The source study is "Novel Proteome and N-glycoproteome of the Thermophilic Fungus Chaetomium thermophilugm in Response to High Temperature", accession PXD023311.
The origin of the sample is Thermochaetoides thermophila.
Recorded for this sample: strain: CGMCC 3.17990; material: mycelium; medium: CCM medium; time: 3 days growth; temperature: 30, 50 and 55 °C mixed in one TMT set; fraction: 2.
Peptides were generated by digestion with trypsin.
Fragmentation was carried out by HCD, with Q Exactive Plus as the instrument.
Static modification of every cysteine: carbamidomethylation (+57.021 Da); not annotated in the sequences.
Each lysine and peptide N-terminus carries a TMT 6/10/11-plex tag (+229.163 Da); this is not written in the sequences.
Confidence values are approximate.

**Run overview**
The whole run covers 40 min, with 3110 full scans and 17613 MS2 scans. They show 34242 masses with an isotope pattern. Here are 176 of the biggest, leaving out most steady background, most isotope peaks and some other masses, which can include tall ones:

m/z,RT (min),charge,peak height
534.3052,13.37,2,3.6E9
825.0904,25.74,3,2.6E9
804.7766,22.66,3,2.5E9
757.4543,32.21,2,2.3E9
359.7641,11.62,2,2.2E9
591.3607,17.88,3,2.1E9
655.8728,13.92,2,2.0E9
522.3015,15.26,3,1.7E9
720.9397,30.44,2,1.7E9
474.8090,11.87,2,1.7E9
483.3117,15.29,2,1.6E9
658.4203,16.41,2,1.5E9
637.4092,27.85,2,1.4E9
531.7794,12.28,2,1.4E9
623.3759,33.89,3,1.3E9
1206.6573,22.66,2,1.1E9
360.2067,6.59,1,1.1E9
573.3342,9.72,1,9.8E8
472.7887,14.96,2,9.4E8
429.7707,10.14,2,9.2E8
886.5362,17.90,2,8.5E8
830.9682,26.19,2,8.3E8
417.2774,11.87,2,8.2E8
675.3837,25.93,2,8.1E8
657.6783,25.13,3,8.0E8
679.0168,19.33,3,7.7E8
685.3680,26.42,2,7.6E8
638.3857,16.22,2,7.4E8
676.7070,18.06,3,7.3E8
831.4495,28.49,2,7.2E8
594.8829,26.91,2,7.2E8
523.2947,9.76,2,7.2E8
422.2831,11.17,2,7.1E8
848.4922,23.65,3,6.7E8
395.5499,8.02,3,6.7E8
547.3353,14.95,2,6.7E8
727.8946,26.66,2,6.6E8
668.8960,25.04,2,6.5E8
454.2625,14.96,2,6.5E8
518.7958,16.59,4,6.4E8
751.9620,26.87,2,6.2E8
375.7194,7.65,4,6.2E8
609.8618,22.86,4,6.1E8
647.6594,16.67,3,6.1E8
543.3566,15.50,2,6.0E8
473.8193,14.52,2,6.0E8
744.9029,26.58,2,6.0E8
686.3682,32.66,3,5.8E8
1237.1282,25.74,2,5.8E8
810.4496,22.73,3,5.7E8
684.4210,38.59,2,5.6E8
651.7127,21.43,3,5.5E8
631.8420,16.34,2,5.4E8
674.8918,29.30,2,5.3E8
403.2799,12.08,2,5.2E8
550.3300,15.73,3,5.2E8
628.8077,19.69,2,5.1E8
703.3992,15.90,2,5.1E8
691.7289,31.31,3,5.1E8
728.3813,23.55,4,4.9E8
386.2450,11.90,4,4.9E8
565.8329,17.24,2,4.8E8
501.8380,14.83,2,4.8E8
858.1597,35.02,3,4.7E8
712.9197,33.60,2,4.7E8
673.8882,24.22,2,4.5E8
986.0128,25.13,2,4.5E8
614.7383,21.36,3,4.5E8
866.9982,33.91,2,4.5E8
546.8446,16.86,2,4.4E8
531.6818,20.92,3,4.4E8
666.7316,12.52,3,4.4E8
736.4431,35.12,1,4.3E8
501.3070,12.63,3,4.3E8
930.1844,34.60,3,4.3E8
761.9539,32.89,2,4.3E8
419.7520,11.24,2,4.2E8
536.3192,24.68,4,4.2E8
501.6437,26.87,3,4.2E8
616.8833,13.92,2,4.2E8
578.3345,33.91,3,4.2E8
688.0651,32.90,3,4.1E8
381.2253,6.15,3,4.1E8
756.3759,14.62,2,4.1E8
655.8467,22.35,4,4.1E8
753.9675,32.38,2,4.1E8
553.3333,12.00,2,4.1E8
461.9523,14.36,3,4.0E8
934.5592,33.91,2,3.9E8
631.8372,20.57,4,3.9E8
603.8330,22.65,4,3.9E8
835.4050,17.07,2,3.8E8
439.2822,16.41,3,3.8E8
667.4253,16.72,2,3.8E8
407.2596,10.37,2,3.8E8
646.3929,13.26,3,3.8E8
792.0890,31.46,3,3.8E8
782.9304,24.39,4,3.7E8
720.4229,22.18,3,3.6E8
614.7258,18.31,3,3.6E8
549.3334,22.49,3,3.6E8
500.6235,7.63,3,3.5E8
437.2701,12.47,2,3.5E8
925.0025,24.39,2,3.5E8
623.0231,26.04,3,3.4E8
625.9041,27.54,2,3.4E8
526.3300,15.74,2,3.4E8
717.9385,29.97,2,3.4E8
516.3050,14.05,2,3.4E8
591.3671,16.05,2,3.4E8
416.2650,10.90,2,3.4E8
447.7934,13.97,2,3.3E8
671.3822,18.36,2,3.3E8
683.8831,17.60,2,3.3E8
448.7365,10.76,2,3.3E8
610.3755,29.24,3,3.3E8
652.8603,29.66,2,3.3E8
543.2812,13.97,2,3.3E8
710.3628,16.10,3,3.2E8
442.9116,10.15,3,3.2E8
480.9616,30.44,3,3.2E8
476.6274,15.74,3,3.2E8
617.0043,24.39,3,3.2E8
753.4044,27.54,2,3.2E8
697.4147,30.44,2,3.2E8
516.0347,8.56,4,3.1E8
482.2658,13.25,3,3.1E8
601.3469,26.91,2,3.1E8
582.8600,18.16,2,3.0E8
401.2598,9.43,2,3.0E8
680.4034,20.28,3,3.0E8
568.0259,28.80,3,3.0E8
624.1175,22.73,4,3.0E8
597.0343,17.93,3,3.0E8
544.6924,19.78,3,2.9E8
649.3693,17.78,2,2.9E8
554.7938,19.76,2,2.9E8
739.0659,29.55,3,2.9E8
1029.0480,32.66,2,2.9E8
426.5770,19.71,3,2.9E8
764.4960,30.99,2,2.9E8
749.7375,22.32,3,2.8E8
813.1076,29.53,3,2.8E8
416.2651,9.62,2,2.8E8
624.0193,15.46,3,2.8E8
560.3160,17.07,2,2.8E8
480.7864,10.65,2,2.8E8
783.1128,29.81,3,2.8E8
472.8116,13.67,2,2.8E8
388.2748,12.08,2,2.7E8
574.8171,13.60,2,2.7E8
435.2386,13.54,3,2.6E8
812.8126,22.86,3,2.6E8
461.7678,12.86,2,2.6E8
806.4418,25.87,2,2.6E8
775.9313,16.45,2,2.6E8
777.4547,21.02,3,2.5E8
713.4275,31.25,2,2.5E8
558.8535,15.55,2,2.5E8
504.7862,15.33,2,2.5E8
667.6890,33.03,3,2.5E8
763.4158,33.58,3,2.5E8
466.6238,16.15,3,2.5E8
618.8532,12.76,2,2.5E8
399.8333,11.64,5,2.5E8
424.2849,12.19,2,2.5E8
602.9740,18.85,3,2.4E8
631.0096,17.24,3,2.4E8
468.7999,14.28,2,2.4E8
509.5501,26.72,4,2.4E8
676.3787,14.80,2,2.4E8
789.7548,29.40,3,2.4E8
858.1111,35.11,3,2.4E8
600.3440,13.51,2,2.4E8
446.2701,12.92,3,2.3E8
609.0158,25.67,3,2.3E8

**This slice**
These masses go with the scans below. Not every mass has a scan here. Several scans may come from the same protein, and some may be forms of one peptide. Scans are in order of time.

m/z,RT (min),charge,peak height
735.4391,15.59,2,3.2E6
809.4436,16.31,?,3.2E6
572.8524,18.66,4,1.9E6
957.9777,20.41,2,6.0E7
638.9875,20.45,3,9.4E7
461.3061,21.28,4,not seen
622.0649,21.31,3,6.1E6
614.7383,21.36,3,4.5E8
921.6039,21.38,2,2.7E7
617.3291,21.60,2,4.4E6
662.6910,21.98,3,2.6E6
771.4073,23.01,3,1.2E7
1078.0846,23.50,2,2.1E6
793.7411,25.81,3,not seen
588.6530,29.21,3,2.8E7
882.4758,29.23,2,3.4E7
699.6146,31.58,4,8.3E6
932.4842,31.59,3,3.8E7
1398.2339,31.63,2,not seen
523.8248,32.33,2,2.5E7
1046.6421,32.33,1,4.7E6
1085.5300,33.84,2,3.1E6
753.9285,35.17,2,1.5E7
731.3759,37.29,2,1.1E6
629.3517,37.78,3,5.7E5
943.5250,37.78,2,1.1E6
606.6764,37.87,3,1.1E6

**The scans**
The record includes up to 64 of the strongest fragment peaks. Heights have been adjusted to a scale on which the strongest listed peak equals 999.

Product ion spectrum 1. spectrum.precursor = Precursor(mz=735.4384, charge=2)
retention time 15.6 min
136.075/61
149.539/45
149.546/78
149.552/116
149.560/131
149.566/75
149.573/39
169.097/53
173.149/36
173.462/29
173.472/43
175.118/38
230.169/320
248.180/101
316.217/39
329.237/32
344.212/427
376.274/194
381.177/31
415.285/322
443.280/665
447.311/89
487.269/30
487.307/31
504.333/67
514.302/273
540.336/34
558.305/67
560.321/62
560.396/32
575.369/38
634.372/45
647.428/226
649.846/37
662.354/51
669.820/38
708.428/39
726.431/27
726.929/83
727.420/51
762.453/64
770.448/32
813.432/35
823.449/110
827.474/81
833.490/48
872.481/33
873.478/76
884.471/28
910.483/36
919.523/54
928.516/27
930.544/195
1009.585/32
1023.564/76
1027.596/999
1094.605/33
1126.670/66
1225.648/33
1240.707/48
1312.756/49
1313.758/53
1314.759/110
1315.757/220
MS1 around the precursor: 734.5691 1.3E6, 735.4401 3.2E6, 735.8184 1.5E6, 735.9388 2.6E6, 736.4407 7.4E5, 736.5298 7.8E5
Marked peaks: 376.274 is y1; 447.311 is y2; 560.396 is y3; 647.428 is y4; 762.453 is y5; 833.490 is y6; 930.544 is y7; 1027.596 is y8; 514.302 is y8^2; 1126.670 is y9; 344.212 is b1; 443.280 is b2; 540.336 is b3; 708.428 is b5; 823.449 is b6; 910.483 is b7; 1023.564 is b8; 1094.605 is b9; 1009.585 is y8-H2O; 316.217 is a1; 415.285 is a2; 726.431 is precursor-H2O^2; 726.929 is precursor-NH3^2; 169.097 is internal PA; 381.177 is internal PPAD; 230.169 is tag ion
Call: NVPPADSIAK (confidence 99%)
Source protein: SCP / tpx-1 / ag5 / PR-1 / sc7 family of extracellular domain-containing protein (CTHT_0010960, G0S0R4, Chaetomium thermophilum)

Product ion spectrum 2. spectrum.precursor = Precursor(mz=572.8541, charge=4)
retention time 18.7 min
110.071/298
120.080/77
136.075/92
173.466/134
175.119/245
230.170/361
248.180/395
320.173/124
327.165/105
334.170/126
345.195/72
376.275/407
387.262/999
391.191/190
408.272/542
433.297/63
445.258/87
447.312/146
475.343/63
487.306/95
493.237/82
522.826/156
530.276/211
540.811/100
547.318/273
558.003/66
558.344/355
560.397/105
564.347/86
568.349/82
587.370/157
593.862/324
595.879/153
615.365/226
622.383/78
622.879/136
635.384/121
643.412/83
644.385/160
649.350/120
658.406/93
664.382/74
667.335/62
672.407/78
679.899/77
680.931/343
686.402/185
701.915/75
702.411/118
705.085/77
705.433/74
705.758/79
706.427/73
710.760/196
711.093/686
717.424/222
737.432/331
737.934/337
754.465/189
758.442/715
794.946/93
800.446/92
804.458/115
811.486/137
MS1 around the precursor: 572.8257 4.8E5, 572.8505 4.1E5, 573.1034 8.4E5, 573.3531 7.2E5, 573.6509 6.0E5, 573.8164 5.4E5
Marked peaks: 175.119 is y1; 387.262 is y4^2; 622.879 is y9^2; 701.915 is y11^2; 737.432 is y12^2; 794.946 is y13^2; 408.272 is b3^2; 487.306 is b5^2; 522.826 is b6^2; 558.344 is b7^2; 593.862 is b8^2; 644.385 is b9^2; 758.442 is b11^2; 705.433 is b14^3; 643.412 is y3-NH3; 635.384 is b9-H2O^2; 568.349 is precursor-H2O^4; 230.170 is tag ion; 702.411 is y11^2 13C; 737.934 is y12^2 13C
Call: KLDASAAATLDIQKR (confidence 99%)
Source protein: Transaldolase (CTHT_0013420, G0S1F6, Chaetomium thermophilum)

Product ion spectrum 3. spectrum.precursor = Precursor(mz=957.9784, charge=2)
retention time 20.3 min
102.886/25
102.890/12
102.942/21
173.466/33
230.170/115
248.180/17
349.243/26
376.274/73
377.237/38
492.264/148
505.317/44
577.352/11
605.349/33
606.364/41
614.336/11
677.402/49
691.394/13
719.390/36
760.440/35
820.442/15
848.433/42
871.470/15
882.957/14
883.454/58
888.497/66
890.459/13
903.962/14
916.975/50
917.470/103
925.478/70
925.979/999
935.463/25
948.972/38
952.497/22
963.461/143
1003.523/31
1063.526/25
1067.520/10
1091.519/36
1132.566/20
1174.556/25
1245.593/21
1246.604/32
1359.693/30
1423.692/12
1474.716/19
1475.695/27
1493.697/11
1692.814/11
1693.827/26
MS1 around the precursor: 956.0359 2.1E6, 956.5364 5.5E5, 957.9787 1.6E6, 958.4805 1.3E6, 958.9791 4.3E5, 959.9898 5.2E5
Marked peaks: 376.274 is y1; 505.317 is y2; 606.364 is y3; 677.402 is y4; 952.497 is y6; 1067.520 is y7; 1423.692 is y10; 377.237 is b1; 492.264 is b2; 605.349 is b3; 719.390 is b4; 848.433 is b5; 963.461 is b6; 1091.519 is b7; 760.440 is y5-CH4SO; 888.497 is y6-CH4SO; 935.463 is y6-NH3; 1003.523 is y7-CH4SO; 1132.566 is y8-CH4SO; 1246.604 is y9-CH4SO; 1359.693 is y10-CH4SO; 1474.716 is y11-CH4SO; 1174.556 is b8-CH4SO; 1245.593 is b9-CH4SO; 349.243 is a1; 577.352 is a3; 691.394 is a4; 820.442 is a5; 1063.526 is a7; 925.979 is precursor-CH4SO^2; 948.972 is precursor-H2O^2; 230.170 is tag ion
Call: FDLNEDQM[Oxidation]ATEK (confidence 99%)
Source protein: Transaldolase (CTHT_0013420, G0S1F6, Chaetomium thermophilum)

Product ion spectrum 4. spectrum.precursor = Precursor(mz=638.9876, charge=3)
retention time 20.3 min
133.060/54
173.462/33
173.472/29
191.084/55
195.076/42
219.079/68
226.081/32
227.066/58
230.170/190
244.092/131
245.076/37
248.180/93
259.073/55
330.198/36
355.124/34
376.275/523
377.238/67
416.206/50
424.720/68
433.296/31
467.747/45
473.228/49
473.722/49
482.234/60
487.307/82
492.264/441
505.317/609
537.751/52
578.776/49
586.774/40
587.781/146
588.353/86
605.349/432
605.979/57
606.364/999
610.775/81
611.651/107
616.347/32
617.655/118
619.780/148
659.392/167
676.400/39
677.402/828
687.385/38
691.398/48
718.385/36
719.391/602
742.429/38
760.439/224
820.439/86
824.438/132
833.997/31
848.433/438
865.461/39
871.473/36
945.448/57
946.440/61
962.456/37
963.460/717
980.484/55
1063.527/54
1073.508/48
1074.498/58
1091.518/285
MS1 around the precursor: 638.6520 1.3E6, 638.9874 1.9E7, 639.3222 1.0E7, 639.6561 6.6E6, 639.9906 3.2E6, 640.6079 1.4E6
The same neutral mass as scan 3, in a different charge state and at about the same time. Recurring here: that scan's b4, b5, b6, b7, y1, y2, y3 and y4.
Marked peaks: 376.275 is y1; 505.317 is y2; 606.364 is y3; 677.402 is y4; 824.438 is y5; 377.238 is b1; 492.264 is b2; 605.349 is b3; 719.391 is b4; 848.433 is b5; 963.460 is b6; 1091.518 is b7; 487.307 is y2-H2O; 588.353 is y3-H2O; 659.392 is y4-H2O; 330.198 is y4-H2O^2; 760.439 is y5-CH4SO; 467.747 is y6-H2O^2; 945.448 is b6-H2O; 946.440 is b6-NH3; 1073.508 is b7-H2O; 1074.498 is b7-NH3; 691.398 is a4; 820.439 is a5; 1063.527 is a7; 617.655 is precursor-CH4SO^3; 191.084 is internal M[Oxidation]A-CO; 219.079 is internal M[Oxidation]A; 226.081 is internal NE-H2O; 227.066 is internal ED-H2O; 244.092 is internal NE; 245.076 is internal ED; 230.170 is tag ion
Call: FDLNEDQM[Oxidation]ATEK (confidence 99%)
Source protein: Transaldolase (CTHT_0013420, G0S1F6, Chaetomium thermophilum)

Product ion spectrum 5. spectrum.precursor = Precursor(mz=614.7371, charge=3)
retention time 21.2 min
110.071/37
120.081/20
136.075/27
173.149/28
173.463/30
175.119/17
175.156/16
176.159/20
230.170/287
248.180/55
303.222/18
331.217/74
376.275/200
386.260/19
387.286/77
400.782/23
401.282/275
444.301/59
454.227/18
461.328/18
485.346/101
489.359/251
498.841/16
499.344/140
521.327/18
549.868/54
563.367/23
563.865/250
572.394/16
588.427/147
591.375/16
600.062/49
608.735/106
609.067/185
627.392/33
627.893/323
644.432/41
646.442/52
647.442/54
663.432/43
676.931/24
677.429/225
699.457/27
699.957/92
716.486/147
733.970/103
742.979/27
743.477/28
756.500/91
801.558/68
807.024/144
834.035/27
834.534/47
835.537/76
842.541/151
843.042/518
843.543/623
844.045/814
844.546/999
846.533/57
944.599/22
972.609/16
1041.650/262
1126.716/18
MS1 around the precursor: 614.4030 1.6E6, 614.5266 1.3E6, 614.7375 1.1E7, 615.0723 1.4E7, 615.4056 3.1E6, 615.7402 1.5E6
Marked peaks: 376.275 is y1; 489.359 is y2; 588.427 is y3; 716.486 is y4; 944.599 is y6; 1041.650 is y7; 521.327 is y7^2; 699.957 is y8^2; 756.500 is y9^2; 331.217 is b1; 444.301 is b2; 801.558 is b3; 401.282 is b3^2; 499.344 is b5^2; 1126.716 is b6; 563.865 is b6^2; 627.893 is b7^2; 677.429 is b8^2; 733.970 is b9^2; 699.457 is y4-NH3; 303.222 is a1; 608.735 is precursor-H2O^3; 609.067 is precursor-NH3^3; 454.227 is internal PVEQ; 230.170 is tag ion
Call: TLKPVEQVLK (confidence 99%)
Source protein: Endoplasmic reticulum chaperone BiP (CTHT_0044200, G0S916, Chaetomium thermophilum)

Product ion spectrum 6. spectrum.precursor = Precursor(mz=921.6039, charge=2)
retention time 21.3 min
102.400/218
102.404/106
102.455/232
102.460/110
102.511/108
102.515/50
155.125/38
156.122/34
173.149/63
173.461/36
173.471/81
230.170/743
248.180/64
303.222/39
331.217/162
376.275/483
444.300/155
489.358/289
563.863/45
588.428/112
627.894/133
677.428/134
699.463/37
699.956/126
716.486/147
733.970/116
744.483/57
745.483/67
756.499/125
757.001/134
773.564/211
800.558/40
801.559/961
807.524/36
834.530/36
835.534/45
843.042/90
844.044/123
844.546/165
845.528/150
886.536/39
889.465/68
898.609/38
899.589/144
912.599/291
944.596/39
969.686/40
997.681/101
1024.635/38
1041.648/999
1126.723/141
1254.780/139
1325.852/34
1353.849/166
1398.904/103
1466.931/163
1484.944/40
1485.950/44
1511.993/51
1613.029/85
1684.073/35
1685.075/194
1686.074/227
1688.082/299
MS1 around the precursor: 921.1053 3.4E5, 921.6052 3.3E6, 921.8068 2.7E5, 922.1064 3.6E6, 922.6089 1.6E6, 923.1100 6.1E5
Same neutral mass as scan 5, in a different charge state and at about the same time. Shared peaks include that scan's y1, y2, y3, y4, y6, y7, y8^2 and y9^2.
Marked peaks: 376.275 is y1; 489.358 is y2; 588.428 is y3; 716.486 is y4; 845.528 is y5; 944.596 is y6; 1041.648 is y7; 1398.904 is y8; 699.956 is y8^2; 1511.993 is y9; 756.499 is y9^2; 331.217 is b1; 444.300 is b2; 801.559 is b3; 898.609 is b4; 997.681 is b5; 1126.723 is b6; 563.863 is b6^2; 1254.780 is b7; 627.894 is b7^2; 1353.849 is b8; 677.428 is b8^2; 1466.931 is b9; 733.970 is b9^2; 699.463 is y4-NH3; 303.222 is a1; 773.564 is a3; 969.686 is a5; 1325.852 is a8; 912.599 is precursor-H2O^2; 230.170 is tag ion; 757.001 is y9^2 13C
Call: TLKPVEQVLK (confidence 99%)
Source protein: Endoplasmic reticulum chaperone BiP (CTHT_0044200, G0S916, Chaetomium thermophilum)

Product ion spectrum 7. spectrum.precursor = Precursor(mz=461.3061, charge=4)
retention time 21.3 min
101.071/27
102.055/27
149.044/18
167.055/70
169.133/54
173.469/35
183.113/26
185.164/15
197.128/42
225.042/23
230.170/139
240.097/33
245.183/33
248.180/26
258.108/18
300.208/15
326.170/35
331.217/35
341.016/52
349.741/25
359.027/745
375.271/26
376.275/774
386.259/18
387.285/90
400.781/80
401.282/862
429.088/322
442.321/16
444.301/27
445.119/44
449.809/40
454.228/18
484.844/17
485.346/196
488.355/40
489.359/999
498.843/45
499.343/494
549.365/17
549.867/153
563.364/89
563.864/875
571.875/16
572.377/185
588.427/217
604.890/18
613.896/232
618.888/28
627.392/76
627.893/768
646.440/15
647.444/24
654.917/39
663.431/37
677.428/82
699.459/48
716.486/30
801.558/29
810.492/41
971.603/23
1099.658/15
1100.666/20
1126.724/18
The same neutral mass as scan 6, at another charge and at about the same time. Shared peaks include that scan's b6, b6^2, b7^2, b8^2, y1, y2, y3 and y4.
Marked peaks: 376.275 is y1; 489.359 is y2; 245.183 is y2^2; 588.427 is y3; 716.486 is y4; 331.217 is b1; 444.301 is b2; 801.558 is b3; 401.282 is b3^2; 449.809 is b4^2; 499.343 is b5^2; 1126.724 is b6; 563.864 is b6^2; 627.893 is b7^2; 677.428 is b8^2; 699.459 is y4-NH3; 618.888 is b7-H2O^2; 169.133 is internal PV-CO; 197.128 is internal PV; 240.097 is internal EQ-H2O; 258.108 is internal EQ; 326.170 is internal PVE; 454.228 is internal PVEQ; 101.071 is Q immonium; 102.055 is E immonium; 230.170 is tag ion
Call: TLKPVEQVLK (confidence 99%)
Source protein: Endoplasmic reticulum chaperone BiP (CTHT_0044200, G0S916, Chaetomium thermophilum)

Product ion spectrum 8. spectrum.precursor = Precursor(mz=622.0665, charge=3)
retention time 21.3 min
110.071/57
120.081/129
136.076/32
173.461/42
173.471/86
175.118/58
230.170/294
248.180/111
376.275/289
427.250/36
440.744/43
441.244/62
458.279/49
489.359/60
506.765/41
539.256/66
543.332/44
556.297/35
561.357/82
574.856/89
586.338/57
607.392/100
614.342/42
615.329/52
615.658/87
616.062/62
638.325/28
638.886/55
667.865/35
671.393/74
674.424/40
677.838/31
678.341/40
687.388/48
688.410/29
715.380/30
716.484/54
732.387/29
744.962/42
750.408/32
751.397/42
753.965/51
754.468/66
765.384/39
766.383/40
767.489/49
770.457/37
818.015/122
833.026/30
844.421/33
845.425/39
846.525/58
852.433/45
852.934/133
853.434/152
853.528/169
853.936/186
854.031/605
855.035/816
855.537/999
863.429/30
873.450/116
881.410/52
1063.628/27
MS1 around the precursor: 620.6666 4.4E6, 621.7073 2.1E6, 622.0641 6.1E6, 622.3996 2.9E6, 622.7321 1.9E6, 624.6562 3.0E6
Marked peaks: 376.275 is y1; 489.359 is y2; 716.484 is y4; 1063.628 is y7; 767.489 is y9^2; 574.856 is b6^2; 638.886 is b7^2; 688.410 is b8^2; 744.962 is b9^2; 616.062 is precursor-H2O^3; 230.170 is tag ion
Call: TLKPVEQVLK, carrying a sodium ion in place of a proton (+21.982 Da) at an undetermined site (confidence 40%)
Source protein: Endoplasmic reticulum chaperone BiP (CTHT_0044200, G0S916, Chaetomium thermophilum), if the peptide is right

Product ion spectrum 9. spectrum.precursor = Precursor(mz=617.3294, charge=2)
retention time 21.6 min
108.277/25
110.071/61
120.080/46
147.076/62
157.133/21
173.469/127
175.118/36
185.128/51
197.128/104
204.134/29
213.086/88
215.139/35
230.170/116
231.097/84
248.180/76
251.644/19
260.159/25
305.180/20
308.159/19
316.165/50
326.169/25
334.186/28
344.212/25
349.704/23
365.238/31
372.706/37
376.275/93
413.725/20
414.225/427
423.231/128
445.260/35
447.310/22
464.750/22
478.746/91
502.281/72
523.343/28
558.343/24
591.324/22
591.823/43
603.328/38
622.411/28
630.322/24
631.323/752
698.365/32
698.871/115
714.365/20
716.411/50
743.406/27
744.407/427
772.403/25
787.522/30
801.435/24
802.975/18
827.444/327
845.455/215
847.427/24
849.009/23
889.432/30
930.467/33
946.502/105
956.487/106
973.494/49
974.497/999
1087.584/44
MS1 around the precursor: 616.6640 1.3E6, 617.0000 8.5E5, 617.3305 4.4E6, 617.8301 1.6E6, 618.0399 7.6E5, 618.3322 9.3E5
Marked peaks: 147.076 is y2; 260.159 is y3; 603.328 is y6; 344.212 is b1; 445.260 is b2; 502.281 is b3; 631.323 is b4; 744.407 is b5; 845.455 is b6; 974.497 is b7; 1087.584 is b8; 714.365 is y7-H2O; 827.444 is b6-H2O; 956.487 is b7-H2O; 716.411 is a5; 946.502 is a7; 157.133 is internal LA-CO; 185.128 is internal LA; 197.128 is internal IT-H2O; 213.086 is internal TE-H2O; 215.139 is internal IT; 231.097 is internal TE; 230.170 is tag ion
Call: NTGEITELAG (confidence 99%)
Source protein: Transaldolase (CTHT_0013420, G0S1F6, Chaetomium thermophilum)

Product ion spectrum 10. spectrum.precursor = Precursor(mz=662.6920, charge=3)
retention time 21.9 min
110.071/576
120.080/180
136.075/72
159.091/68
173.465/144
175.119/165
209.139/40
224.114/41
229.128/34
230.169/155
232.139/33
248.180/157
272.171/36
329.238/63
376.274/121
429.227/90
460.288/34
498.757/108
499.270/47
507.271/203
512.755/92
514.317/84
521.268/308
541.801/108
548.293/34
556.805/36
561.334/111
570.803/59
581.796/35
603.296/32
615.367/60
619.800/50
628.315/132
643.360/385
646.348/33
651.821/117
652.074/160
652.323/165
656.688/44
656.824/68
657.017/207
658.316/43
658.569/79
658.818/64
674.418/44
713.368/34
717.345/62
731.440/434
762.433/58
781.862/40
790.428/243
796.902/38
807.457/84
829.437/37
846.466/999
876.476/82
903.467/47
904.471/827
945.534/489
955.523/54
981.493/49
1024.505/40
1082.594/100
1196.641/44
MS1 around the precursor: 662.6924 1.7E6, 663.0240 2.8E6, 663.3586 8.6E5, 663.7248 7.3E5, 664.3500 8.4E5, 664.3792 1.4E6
Marked peaks: 175.119 is y1; 460.288 is y4; 561.334 is y5; 674.418 is y6; 731.440 is y7; 846.466 is y8; 945.534 is y9; 1082.594 is y10; 541.801 is y10^2; 1196.641 is y11; 329.238 is b1; 514.317 is b3; 643.360 is b4; 790.428 is b5; 904.471 is b6; 521.268 is b7^2; 570.803 is b8^2; 628.315 is b9^2; 656.824 is b10^2; 713.368 is b11^2; 229.128 is y2-NH3; 829.437 is y8-NH3; 1024.505 is b7-NH3; 512.755 is b7-NH3^2; 619.800 is b9-NH3^2; 615.367 is a4; 762.433 is a5; 876.476 is a6; 656.688 is precursor-H2O^3; 657.017 is precursor-NH3^3; 110.071 is H immonium; 120.080 is F immonium; 230.169 is tag ion
Call: VANEFNHVN[Deamidated]GLTTIAR (confidence 99%)
Source protein: Serine/threonine-protein phosphatase (CTHT_0002040, G0RZ82, Chaetomium thermophilum)

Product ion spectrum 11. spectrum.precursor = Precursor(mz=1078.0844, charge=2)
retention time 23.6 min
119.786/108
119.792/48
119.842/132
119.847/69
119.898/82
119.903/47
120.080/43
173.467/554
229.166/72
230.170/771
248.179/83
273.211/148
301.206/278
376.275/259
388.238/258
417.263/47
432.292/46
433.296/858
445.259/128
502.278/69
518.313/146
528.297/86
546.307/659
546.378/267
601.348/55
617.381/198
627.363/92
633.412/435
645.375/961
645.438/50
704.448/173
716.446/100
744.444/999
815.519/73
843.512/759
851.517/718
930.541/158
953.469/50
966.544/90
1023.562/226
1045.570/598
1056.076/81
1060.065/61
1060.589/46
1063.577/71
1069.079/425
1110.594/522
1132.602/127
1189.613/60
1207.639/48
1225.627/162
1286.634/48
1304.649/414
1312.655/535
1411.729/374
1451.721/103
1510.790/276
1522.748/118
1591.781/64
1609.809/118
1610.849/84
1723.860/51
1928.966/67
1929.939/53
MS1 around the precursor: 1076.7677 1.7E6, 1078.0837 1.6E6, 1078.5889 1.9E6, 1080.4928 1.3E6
Marked peaks: 376.275 is y1; 433.296 is y2; 546.378 is y3; 633.412 is y4; 704.448 is y5; 851.517 is y6; 966.544 is y7; 1023.562 is y8; 1110.594 is y9; 1225.627 is y10; 1312.655 is y11; 1411.729 is y12; 1510.790 is y13; 301.206 is b1; 388.238 is b2; 445.259 is b3; 546.307 is b4; 645.375 is b5; 744.444 is b6; 843.512 is b7; 930.541 is b8; 1045.570 is b9; 1132.602 is b10; 1189.613 is b11; 1304.649 is b12; 1451.721 is b13; 1522.748 is b14; 528.297 is b4-H2O; 627.363 is b5-H2O; 1286.634 is b12-H2O; 1591.781 is b15-H2O; 273.211 is a1; 417.263 is a3; 518.313 is a4; 617.381 is a5; 716.446 is a6; 815.519 is a7; 1069.079 is precursor-H2O^2; 120.080 is F immonium; 230.170 is tag ion
Call: ASGTVVVSDSGDFASIGK (confidence 99%)
Source protein: Transaldolase (CTHT_0013420, G0S1F6, Chaetomium thermophilum)

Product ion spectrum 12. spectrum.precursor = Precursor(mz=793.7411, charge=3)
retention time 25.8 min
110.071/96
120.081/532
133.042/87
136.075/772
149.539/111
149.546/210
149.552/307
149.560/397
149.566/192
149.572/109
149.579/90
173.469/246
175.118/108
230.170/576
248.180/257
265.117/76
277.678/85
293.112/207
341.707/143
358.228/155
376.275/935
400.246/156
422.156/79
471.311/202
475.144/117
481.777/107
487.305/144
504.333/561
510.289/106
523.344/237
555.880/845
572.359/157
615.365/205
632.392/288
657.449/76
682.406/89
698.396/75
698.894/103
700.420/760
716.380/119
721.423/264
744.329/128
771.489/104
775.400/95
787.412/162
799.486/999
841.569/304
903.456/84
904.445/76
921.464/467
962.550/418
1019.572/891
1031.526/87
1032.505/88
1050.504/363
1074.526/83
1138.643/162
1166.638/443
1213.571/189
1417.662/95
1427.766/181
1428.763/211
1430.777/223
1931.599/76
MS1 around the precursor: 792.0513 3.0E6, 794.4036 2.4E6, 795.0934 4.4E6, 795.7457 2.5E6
Marked peaks: 376.275 is y1; 504.333 is y2; 632.392 is y3; 921.464 is y5; 1050.504 is y6; 1213.571 is y7; 1417.662 is y9; 358.228 is b1; 471.311 is b2; 572.359 is b3; 700.420 is b4; 799.486 is b5; 962.550 is b6; 1019.572 is b7; 1166.638 is b8; 487.305 is y2-NH3; 615.365 is y3-NH3; 775.400 is y4-NH3; 903.456 is y5-H2O; 1032.505 is y6-H2O; 682.406 is b4-H2O; 771.489 is a5; 1138.643 is a8; 265.117 is internal YE-CO; 293.112 is internal YE; 422.156 is internal YEE; 120.081 is F immonium; 133.042 is C(cam) immonium; 136.075 is Y immonium; 230.170 is tag ion
Call: QITQVYGFYEECQQK (confidence 99%)
Source protein: Serine/threonine-protein phosphatase (CTHT_0002040, G0RZ82, Chaetomium thermophilum)

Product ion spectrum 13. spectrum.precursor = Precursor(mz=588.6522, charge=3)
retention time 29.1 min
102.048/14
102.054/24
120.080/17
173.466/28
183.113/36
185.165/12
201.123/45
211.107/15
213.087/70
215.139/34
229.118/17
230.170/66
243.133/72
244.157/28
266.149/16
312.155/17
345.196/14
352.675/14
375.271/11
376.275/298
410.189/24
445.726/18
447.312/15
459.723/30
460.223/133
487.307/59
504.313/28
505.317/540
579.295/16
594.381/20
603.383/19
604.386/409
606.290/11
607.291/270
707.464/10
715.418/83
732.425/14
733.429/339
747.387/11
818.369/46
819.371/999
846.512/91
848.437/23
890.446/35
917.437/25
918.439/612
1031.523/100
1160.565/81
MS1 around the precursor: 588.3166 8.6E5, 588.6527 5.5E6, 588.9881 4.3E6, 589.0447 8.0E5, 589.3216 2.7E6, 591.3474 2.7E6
Marked peaks: 376.275 is y1; 505.317 is y2; 604.386 is y3; 733.429 is y4; 846.512 is y5; 345.196 is b1; 460.223 is b2; 607.291 is b3; 819.371 is b5; 918.439 is b6; 1031.523 is b7; 1160.565 is b8; 487.307 is y2-H2O; 244.157 is y2-H2O^2; 715.418 is y4-H2O; 579.295 is a3; 890.446 is a6; 201.123 is internal EV-CO; 211.107 is internal EV-H2O; 213.087 is internal PD; 215.139 is internal LE-CO; 229.118 is internal EV; 243.133 is internal LE; 312.155 is internal PDV; 102.054 is E immonium; 120.080 is F immonium; 230.170 is tag ion
Call: DDFPDVLEVEK (confidence 99%)
Source protein: Importin N-terminal domain-containing protein (CTHT_0061850, G0SFF4, Chaetomium thermophilum)

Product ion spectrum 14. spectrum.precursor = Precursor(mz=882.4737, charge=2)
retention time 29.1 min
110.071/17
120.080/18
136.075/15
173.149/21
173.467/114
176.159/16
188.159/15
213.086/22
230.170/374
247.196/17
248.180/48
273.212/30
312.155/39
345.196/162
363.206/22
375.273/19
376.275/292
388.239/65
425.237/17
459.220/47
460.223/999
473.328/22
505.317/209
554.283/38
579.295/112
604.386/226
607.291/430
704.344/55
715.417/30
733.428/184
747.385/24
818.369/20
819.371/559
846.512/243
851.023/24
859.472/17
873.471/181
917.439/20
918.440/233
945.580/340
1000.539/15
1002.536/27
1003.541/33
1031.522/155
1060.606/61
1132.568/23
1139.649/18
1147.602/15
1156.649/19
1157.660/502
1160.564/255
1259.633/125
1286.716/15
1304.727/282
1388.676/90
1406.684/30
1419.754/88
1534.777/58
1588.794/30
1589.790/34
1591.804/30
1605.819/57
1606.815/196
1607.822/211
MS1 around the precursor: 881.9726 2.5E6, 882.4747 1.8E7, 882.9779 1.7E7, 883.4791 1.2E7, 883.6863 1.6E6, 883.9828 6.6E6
Same neutral mass as scan 13, at another charge and at about the same time. Shared peaks include that scan's b6, b7, b8, y1, y2, y3, y4 and y5.
Marked peaks: 376.275 is y1; 505.317 is y2; 604.386 is y3; 733.428 is y4; 846.512 is y5; 945.580 is y6; 1060.606 is y7; 1157.660 is y8; 1304.727 is y9; 1419.754 is y10; 345.196 is b1; 460.223 is b2; 607.291 is b3; 704.344 is b4; 819.371 is b5; 918.440 is b6; 1031.522 is b7; 1160.564 is b8; 1259.633 is b9; 1388.676 is b10; 715.417 is y4-H2O; 1139.649 is y8-H2O; 1286.716 is y9-H2O; 579.295 is a3; 1132.568 is a8; 873.471 is precursor-H2O^2; 213.086 is internal PD; 312.155 is internal PDV; 425.237 is internal PDVL; 459.220 is internal FPDV; 554.283 is internal PDVLE; 120.080 is F immonium; 230.170 is tag ion
Call: DDFPDVLEVEK (confidence 99%)
Source protein: Importin N-terminal domain-containing protein (CTHT_0061850, G0SFF4, Chaetomium thermophilum)

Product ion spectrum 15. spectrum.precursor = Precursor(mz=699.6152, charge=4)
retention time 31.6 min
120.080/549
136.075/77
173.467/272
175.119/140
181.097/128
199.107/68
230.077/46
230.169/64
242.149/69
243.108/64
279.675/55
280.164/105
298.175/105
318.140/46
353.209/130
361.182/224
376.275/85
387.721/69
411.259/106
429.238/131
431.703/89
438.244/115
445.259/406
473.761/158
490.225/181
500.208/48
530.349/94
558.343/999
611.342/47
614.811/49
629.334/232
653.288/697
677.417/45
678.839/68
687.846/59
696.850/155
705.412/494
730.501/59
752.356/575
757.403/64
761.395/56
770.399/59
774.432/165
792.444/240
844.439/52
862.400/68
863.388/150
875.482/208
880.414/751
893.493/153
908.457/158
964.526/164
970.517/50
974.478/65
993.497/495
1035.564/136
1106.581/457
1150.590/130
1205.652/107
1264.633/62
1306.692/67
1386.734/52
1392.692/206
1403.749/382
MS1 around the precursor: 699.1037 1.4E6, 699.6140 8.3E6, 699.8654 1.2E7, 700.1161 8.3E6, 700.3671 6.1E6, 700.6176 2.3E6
Marked peaks: 175.119 is y1; 361.182 is y3; 181.097 is y3^2; 490.225 is y4; 653.288 is y5; 752.356 is y6; 880.414 is y7; 993.497 is y8; 1106.581 is y9; 1205.652 is y10; 1306.692 is y11; 1403.749 is y12; 445.259 is b2; 558.343 is b3; 705.412 is b4; 792.444 is b5; 893.493 is b6; 964.526 is b7; 1035.564 is b8; 1150.590 is b9; 1264.633 is b10; 1392.692 is b11; 318.140 is y5-H2O^2; 862.400 is y7-H2O; 863.388 is y7-NH3; 431.703 is y7-H2O^2; 1386.734 is y12-NH3; 757.403 is y13-H2O^2; 774.432 is b5-H2O; 875.482 is b6-H2O; 530.349 is a3; 677.417 is a4; 199.107 is internal PT; 230.077 is internal DN; 242.149 is internal QI; 243.108 is internal NQ; 280.164 is internal PTV-H2O; 298.175 is internal PTV; 411.259 is internal PTVL; 120.080 is F immonium; 136.075 is Y immonium; 230.169 is tag ion
Call: SQIFSTAADNQPTVLIQVYEGER (confidence 99%)
Source protein: Endoplasmic reticulum chaperone BiP (CTHT_0044200, G0S916, Chaetomium thermophilum)

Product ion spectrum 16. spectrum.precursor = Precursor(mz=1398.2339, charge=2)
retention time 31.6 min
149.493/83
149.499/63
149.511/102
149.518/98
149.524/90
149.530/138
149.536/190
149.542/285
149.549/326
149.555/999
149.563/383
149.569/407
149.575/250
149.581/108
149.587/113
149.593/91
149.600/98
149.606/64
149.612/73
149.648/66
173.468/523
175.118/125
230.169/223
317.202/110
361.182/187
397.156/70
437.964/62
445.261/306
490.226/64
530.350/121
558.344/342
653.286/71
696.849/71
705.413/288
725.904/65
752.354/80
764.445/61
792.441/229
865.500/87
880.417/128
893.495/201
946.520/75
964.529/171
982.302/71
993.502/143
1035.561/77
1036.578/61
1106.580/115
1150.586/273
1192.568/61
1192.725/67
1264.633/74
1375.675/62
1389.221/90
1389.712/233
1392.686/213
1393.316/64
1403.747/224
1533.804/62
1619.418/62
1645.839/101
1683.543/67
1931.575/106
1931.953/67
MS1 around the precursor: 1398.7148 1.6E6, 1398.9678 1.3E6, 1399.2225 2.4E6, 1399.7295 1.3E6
The same neutral mass as scan 15, at another charge and at about the same time. Recurring here: that scan's y3, y4, y5, y6, y7, y8, y9 and y12.
Marked peaks: 175.118 is y1; 361.182 is y3; 490.226 is y4; 653.286 is y5; 752.354 is y6; 880.417 is y7; 993.502 is y8; 1106.580 is y9; 1403.747 is y12; 1645.839 is y14; 317.202 is b1; 445.261 is b2; 558.344 is b3; 705.413 is b4; 792.441 is b5; 893.495 is b6; 964.529 is b7; 1035.561 is b8; 1150.586 is b9; 1264.633 is b10; 1392.686 is b11; 946.520 is b7-H2O; 1375.675 is b11-NH3; 530.350 is a3; 764.445 is a5; 865.500 is a6; 1389.221 is precursor-H2O^2; 1389.712 is precursor-NH3^2; 230.169 is tag ion
Call: SQIFSTAADNQPTVLIQVYEGER (confidence 90%)
Source protein: Endoplasmic reticulum chaperone BiP (CTHT_0044200, G0S916, Chaetomium thermophilum)

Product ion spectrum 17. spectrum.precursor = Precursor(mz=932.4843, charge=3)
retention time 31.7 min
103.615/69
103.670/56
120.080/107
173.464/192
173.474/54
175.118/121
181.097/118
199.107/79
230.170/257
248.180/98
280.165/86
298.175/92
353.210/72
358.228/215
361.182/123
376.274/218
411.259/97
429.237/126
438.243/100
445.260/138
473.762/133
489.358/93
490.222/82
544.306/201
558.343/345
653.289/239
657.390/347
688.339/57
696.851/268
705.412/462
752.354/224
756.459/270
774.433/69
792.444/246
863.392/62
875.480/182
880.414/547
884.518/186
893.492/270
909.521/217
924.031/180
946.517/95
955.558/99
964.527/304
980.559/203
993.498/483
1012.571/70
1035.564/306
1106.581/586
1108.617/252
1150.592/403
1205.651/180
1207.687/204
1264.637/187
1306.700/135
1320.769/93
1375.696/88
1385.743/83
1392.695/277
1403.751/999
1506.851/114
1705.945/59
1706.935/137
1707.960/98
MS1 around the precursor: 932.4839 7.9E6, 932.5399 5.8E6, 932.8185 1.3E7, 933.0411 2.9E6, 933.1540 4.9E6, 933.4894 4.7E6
The same neutral mass as scan 15, in a different charge state and at about the same time. Shared peaks include scan 15's y5, y6, y7, y8, y9, y10, y11 and y12.
Marked peaks: 175.118 is y1; 361.182 is y3; 181.097 is y3^2; 490.222 is y4; 653.289 is y5; 752.354 is y6; 880.414 is y7; 993.498 is y8; 1106.581 is y9; 1205.651 is y10; 1306.700 is y11; 1403.751 is y12; 445.260 is b2; 558.343 is b3; 705.412 is b4; 792.444 is b5; 893.492 is b6; 964.527 is b7; 1035.564 is b8; 1150.592 is b9; 1264.637 is b10; 1392.695 is b11; 863.392 is y7-NH3; 1385.743 is y12-H2O; 774.433 is b5-H2O; 875.480 is b6-H2O; 946.517 is b7-H2O; 199.107 is internal PT; 280.165 is internal PTV-H2O; 298.175 is internal PTV; 411.259 is internal PTVL; 120.080 is F immonium; 230.170 is tag ion
Call: SQIFSTAADNQPTVLIQVYEGER (confidence 99%)
Source protein: Endoplasmic reticulum chaperone BiP (CTHT_0044200, G0S916, Chaetomium thermophilum)

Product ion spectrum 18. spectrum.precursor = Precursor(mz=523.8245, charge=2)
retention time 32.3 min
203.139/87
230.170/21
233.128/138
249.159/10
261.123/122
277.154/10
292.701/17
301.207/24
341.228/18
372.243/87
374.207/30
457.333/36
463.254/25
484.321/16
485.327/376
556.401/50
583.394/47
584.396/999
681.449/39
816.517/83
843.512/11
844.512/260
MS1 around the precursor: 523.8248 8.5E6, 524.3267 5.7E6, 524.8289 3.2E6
Marked peaks: 203.139 is y2; 463.254 is y4; 301.207 is b1; 372.243 is b2; 485.327 is b3; 584.396 is b4; 681.449 is b5; 844.512 is b6; 457.333 is a3; 556.401 is a4; 816.517 is a6; 233.128 is internal PY-CO; 249.159 is internal YL-CO; 261.123 is internal PY; 277.154 is internal YL; 374.207 is internal PYL; 230.170 is tag ion
Call: AALVPYLA (confidence 99%)
Source protein: Importin N-terminal domain-containing protein (CTHT_0061850, G0SFF4, Chaetomium thermophilum)

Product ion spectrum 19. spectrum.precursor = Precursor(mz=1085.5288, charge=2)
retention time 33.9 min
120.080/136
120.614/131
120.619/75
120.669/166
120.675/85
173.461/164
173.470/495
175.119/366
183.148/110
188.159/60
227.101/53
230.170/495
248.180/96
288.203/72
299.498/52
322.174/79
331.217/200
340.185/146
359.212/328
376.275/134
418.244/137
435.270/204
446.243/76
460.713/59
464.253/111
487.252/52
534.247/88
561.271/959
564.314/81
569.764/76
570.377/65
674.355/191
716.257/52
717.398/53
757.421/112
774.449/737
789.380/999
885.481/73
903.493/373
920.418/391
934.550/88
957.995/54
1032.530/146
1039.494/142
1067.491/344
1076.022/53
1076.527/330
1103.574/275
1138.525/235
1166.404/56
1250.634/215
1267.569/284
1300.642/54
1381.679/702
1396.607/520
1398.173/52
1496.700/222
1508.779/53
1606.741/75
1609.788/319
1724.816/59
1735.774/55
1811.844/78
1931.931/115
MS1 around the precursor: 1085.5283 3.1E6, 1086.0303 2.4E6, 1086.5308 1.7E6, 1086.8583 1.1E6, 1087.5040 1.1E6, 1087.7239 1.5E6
Marked peaks: 175.119 is y1; 288.203 is y2; 435.270 is y3; 564.314 is y4; 774.449 is y6; 903.493 is y7; 1032.530 is y8; 1103.574 is y9; 1250.634 is y10; 1381.679 is y11; 1496.700 is y12; 1609.788 is y13; 1724.816 is y14; 1811.844 is y15; 359.212 is b1; 446.243 is b2; 561.271 is b3; 674.355 is b4; 789.380 is b5; 920.418 is b6; 1067.491 is b7; 1138.525 is b8; 1267.569 is b9; 1396.607 is b10; 1606.741 is b12; 1735.774 is b13; 757.421 is y6-NH3; 885.481 is y7-H2O; 331.217 is a1; 418.244 is a2; 1039.494 is a7; 1076.527 is precursor-H2O^2; 227.101 is internal EP; 322.174 is internal EPI-H2O; 340.185 is internal EPI; 487.252 is internal PIEF; 120.080 is F immonium; 230.170 is tag ion
Call: ESDLDMFAEEPIEFIR (confidence 99%)
Source protein: Importin N-terminal domain-containing protein (CTHT_0061850, G0SFF4, Chaetomium thermophilum)

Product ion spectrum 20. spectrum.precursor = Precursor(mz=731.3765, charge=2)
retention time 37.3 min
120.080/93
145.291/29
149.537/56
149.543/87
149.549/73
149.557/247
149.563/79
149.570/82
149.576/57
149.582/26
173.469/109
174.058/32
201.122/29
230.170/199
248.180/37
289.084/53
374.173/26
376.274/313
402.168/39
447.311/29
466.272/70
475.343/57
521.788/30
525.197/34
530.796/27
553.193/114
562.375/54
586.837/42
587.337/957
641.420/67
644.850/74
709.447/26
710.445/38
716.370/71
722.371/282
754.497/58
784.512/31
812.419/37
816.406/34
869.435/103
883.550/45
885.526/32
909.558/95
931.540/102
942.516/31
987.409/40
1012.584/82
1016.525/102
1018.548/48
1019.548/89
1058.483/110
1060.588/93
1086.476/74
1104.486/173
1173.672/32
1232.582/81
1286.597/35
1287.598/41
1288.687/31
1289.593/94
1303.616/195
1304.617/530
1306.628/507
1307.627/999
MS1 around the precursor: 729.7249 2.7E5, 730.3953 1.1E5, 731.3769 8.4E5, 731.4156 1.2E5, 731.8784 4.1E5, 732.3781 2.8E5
Marked peaks: no ion series assigned
Call: unidentified

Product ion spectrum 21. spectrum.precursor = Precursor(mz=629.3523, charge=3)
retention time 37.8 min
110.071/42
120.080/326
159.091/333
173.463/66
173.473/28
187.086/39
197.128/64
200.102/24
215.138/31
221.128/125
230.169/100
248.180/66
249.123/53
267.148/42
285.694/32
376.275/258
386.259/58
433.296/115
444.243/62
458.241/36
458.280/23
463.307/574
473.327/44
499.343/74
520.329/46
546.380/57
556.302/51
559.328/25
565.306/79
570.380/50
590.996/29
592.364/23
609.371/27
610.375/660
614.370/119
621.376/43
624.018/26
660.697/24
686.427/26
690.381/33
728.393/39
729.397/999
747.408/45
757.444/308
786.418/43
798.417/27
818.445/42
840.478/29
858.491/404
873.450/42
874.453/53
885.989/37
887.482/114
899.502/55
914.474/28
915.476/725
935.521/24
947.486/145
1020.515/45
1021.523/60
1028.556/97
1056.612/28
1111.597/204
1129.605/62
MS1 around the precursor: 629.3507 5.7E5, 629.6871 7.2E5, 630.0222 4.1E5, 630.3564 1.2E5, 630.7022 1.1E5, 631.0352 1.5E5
Marked peaks: 376.275 is y1; 463.307 is y2; 610.375 is y3; 757.444 is y4; 858.491 is y5; 386.259 is b2; 499.343 is b3; 614.370 is b4; 729.397 is b5; 915.476 is b6; 1028.556 is b7; 1129.605 is b8; 592.364 is y3-H2O; 840.478 is y5-H2O; 1111.597 is b8-H2O; 887.482 is a6; 197.128 is internal IT-H2O; 215.138 is internal IT; 221.128 is internal TF-CO; 249.123 is internal TF; 120.080 is F immonium; 159.091 is W immonium; 230.169 is tag ion
Call: GVLN[Deamidated]DWITFFSK (confidence 99%)
Source protein: Putative heme binding protein (CTHT_0052070, G0SDK1, Chaetomium thermophilum)

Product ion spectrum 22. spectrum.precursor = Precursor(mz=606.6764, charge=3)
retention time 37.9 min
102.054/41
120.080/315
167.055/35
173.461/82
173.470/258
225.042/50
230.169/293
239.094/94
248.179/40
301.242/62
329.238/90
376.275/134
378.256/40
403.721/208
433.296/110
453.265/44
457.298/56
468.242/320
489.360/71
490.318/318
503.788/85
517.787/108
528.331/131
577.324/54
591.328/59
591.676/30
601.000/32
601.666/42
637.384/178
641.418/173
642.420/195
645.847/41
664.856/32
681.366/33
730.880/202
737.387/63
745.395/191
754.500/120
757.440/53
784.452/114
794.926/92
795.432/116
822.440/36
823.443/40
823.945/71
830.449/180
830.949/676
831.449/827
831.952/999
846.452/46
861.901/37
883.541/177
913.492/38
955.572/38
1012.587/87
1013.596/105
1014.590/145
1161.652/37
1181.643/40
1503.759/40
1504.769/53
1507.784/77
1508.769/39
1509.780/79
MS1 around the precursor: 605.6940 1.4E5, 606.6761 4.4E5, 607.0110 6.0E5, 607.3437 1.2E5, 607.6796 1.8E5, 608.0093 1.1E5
Marked peaks: 376.275 is y1; 433.296 is y2; 490.318 is y3; 637.384 is y4; 784.452 is y5; 468.242 is y6^2; 645.847 is y9^2; 681.366 is y10^2; 745.395 is y11^2; 329.238 is b1; 457.298 is b2; 528.331 is b3; 641.418 is b4; 754.500 is b5; 883.541 is b6; 1181.643 is b8; 301.242 is a1; 601.000 is precursor-NH3^3; 102.054 is E immonium; 120.080 is F immonium; 230.169 is tag ion
Call: VQALIEEFFGGK + a sodium ion in place of a proton (+21.982 Da) (site open) (confidence 90%)
Source protein: Endoplasmic reticulum chaperone BiP (CTHT_0044200, G0S916, Chaetomium thermophilum)

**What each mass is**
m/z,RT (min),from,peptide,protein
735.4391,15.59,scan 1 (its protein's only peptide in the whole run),NVPPADSIAK,SCP / tpx-1 / ag5 / PR-1 / sc7 family of extracellular domain-containing protein (G0S0R4) (rests on one peptide)
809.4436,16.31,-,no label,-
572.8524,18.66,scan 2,KLDASAAATLDIQKR,Transaldolase (G0S1F6)
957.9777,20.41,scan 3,FDLNEDQM[Oxidation]ATEK,Transaldolase (G0S1F6)
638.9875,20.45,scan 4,FDLNEDQM[Oxidation]ATEK,Transaldolase (G0S1F6)
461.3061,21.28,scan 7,TLKPVEQVLK,Endoplasmic reticulum chaperone BiP (G0S916)
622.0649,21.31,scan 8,"TLKPVEQVLK and a sodium ion in place of a proton (+21.982 Da), position not fixed by the fragments (only a guess)","Endoplasmic reticulum chaperone BiP (G0S916), if the peptide is right"
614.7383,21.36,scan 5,TLKPVEQVLK,Endoplasmic reticulum chaperone BiP (G0S916)
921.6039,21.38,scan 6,TLKPVEQVLK,Endoplasmic reticulum chaperone BiP (G0S916)
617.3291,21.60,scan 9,NTGEITELAG,Transaldolase (G0S1F6)
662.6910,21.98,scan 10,VANEFNHVN[Deamidated]GLTTIAR,Serine/threonine-protein phosphatase (G0RZ82)
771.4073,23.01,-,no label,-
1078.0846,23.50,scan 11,ASGTVVVSDSGDFASIGK,Transaldolase (G0S1F6)
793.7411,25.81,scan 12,QITQVYGFYEECQQK,Serine/threonine-protein phosphatase (G0RZ82)
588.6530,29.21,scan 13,DDFPDVLEVEK,Importin N-terminal domain-containing protein (G0SFF4)
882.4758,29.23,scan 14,DDFPDVLEVEK,Importin N-terminal domain-containing protein (G0SFF4)
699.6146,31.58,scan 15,SQIFSTAADNQPTVLIQVYEGER,Endoplasmic reticulum chaperone BiP (G0S916)
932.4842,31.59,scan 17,SQIFSTAADNQPTVLIQVYEGER,Endoplasmic reticulum chaperone BiP (G0S916)
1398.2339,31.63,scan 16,SQIFSTAADNQPTVLIQVYEGER,Endoplasmic reticulum chaperone BiP (G0S916)
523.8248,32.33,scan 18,AALVPYLA,Importin N-terminal domain-containing protein (G0SFF4)
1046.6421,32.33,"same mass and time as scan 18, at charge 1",AALVPYLA,Importin N-terminal domain-containing protein (G0SFF4)
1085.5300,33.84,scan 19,ESDLDMFAEEPIEFIR,Importin N-terminal domain-containing protein (G0SFF4)
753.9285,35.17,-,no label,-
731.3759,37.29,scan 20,no label,-
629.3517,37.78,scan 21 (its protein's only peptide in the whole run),GVLN[Deamidated]DWITFFSK,Putative heme binding protein (G0SDK1) (rests on one peptide)
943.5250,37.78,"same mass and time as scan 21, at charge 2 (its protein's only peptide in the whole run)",GVLN[Deamidated]DWITFFSK,Putative heme binding protein (G0SDK1) (rests on one peptide)
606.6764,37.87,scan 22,"VQALIEEFFGGK, carrying a sodium ion in place of a proton (+21.982 Da) at an undetermined site",Endoplasmic reticulum chaperone BiP (G0S916)

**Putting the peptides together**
- Scans 2, 3, 4, 9 and 11: 4 peptides of Transaldolase (CTHT_0013420, G0S1F6, Chaetomium thermophilum). These scans cover residues 10-27, 226-235, 259-273 and 284-295 of its 321 residues.
- Scans 5, 6, 7, 15, 16, 17 and 22: 3 peptides of Endoplasmic reticulum chaperone BiP (CTHT_0044200, G0S916, Chaetomium thermophilum). These scans cover residues 348-357, 381-392 and 458-480 of its 664 residues. Scan 8 may belong here too.
- Scans 10 and 12: 2 peptides of Serine/threonine-protein phosphatase (CTHT_0002040, G0RZ82, Chaetomium thermophilum). These scans cover residues 198-212 and 300-315 of its 407 residues.
- Scans 13, 14, 18 and 19: 3 peptides of Importin N-terminal domain-containing protein (CTHT_0061850, G0SFF4, Chaetomium thermophilum). These scans cover residues 352-367, 910-920 and 951-958 of its 958 residues.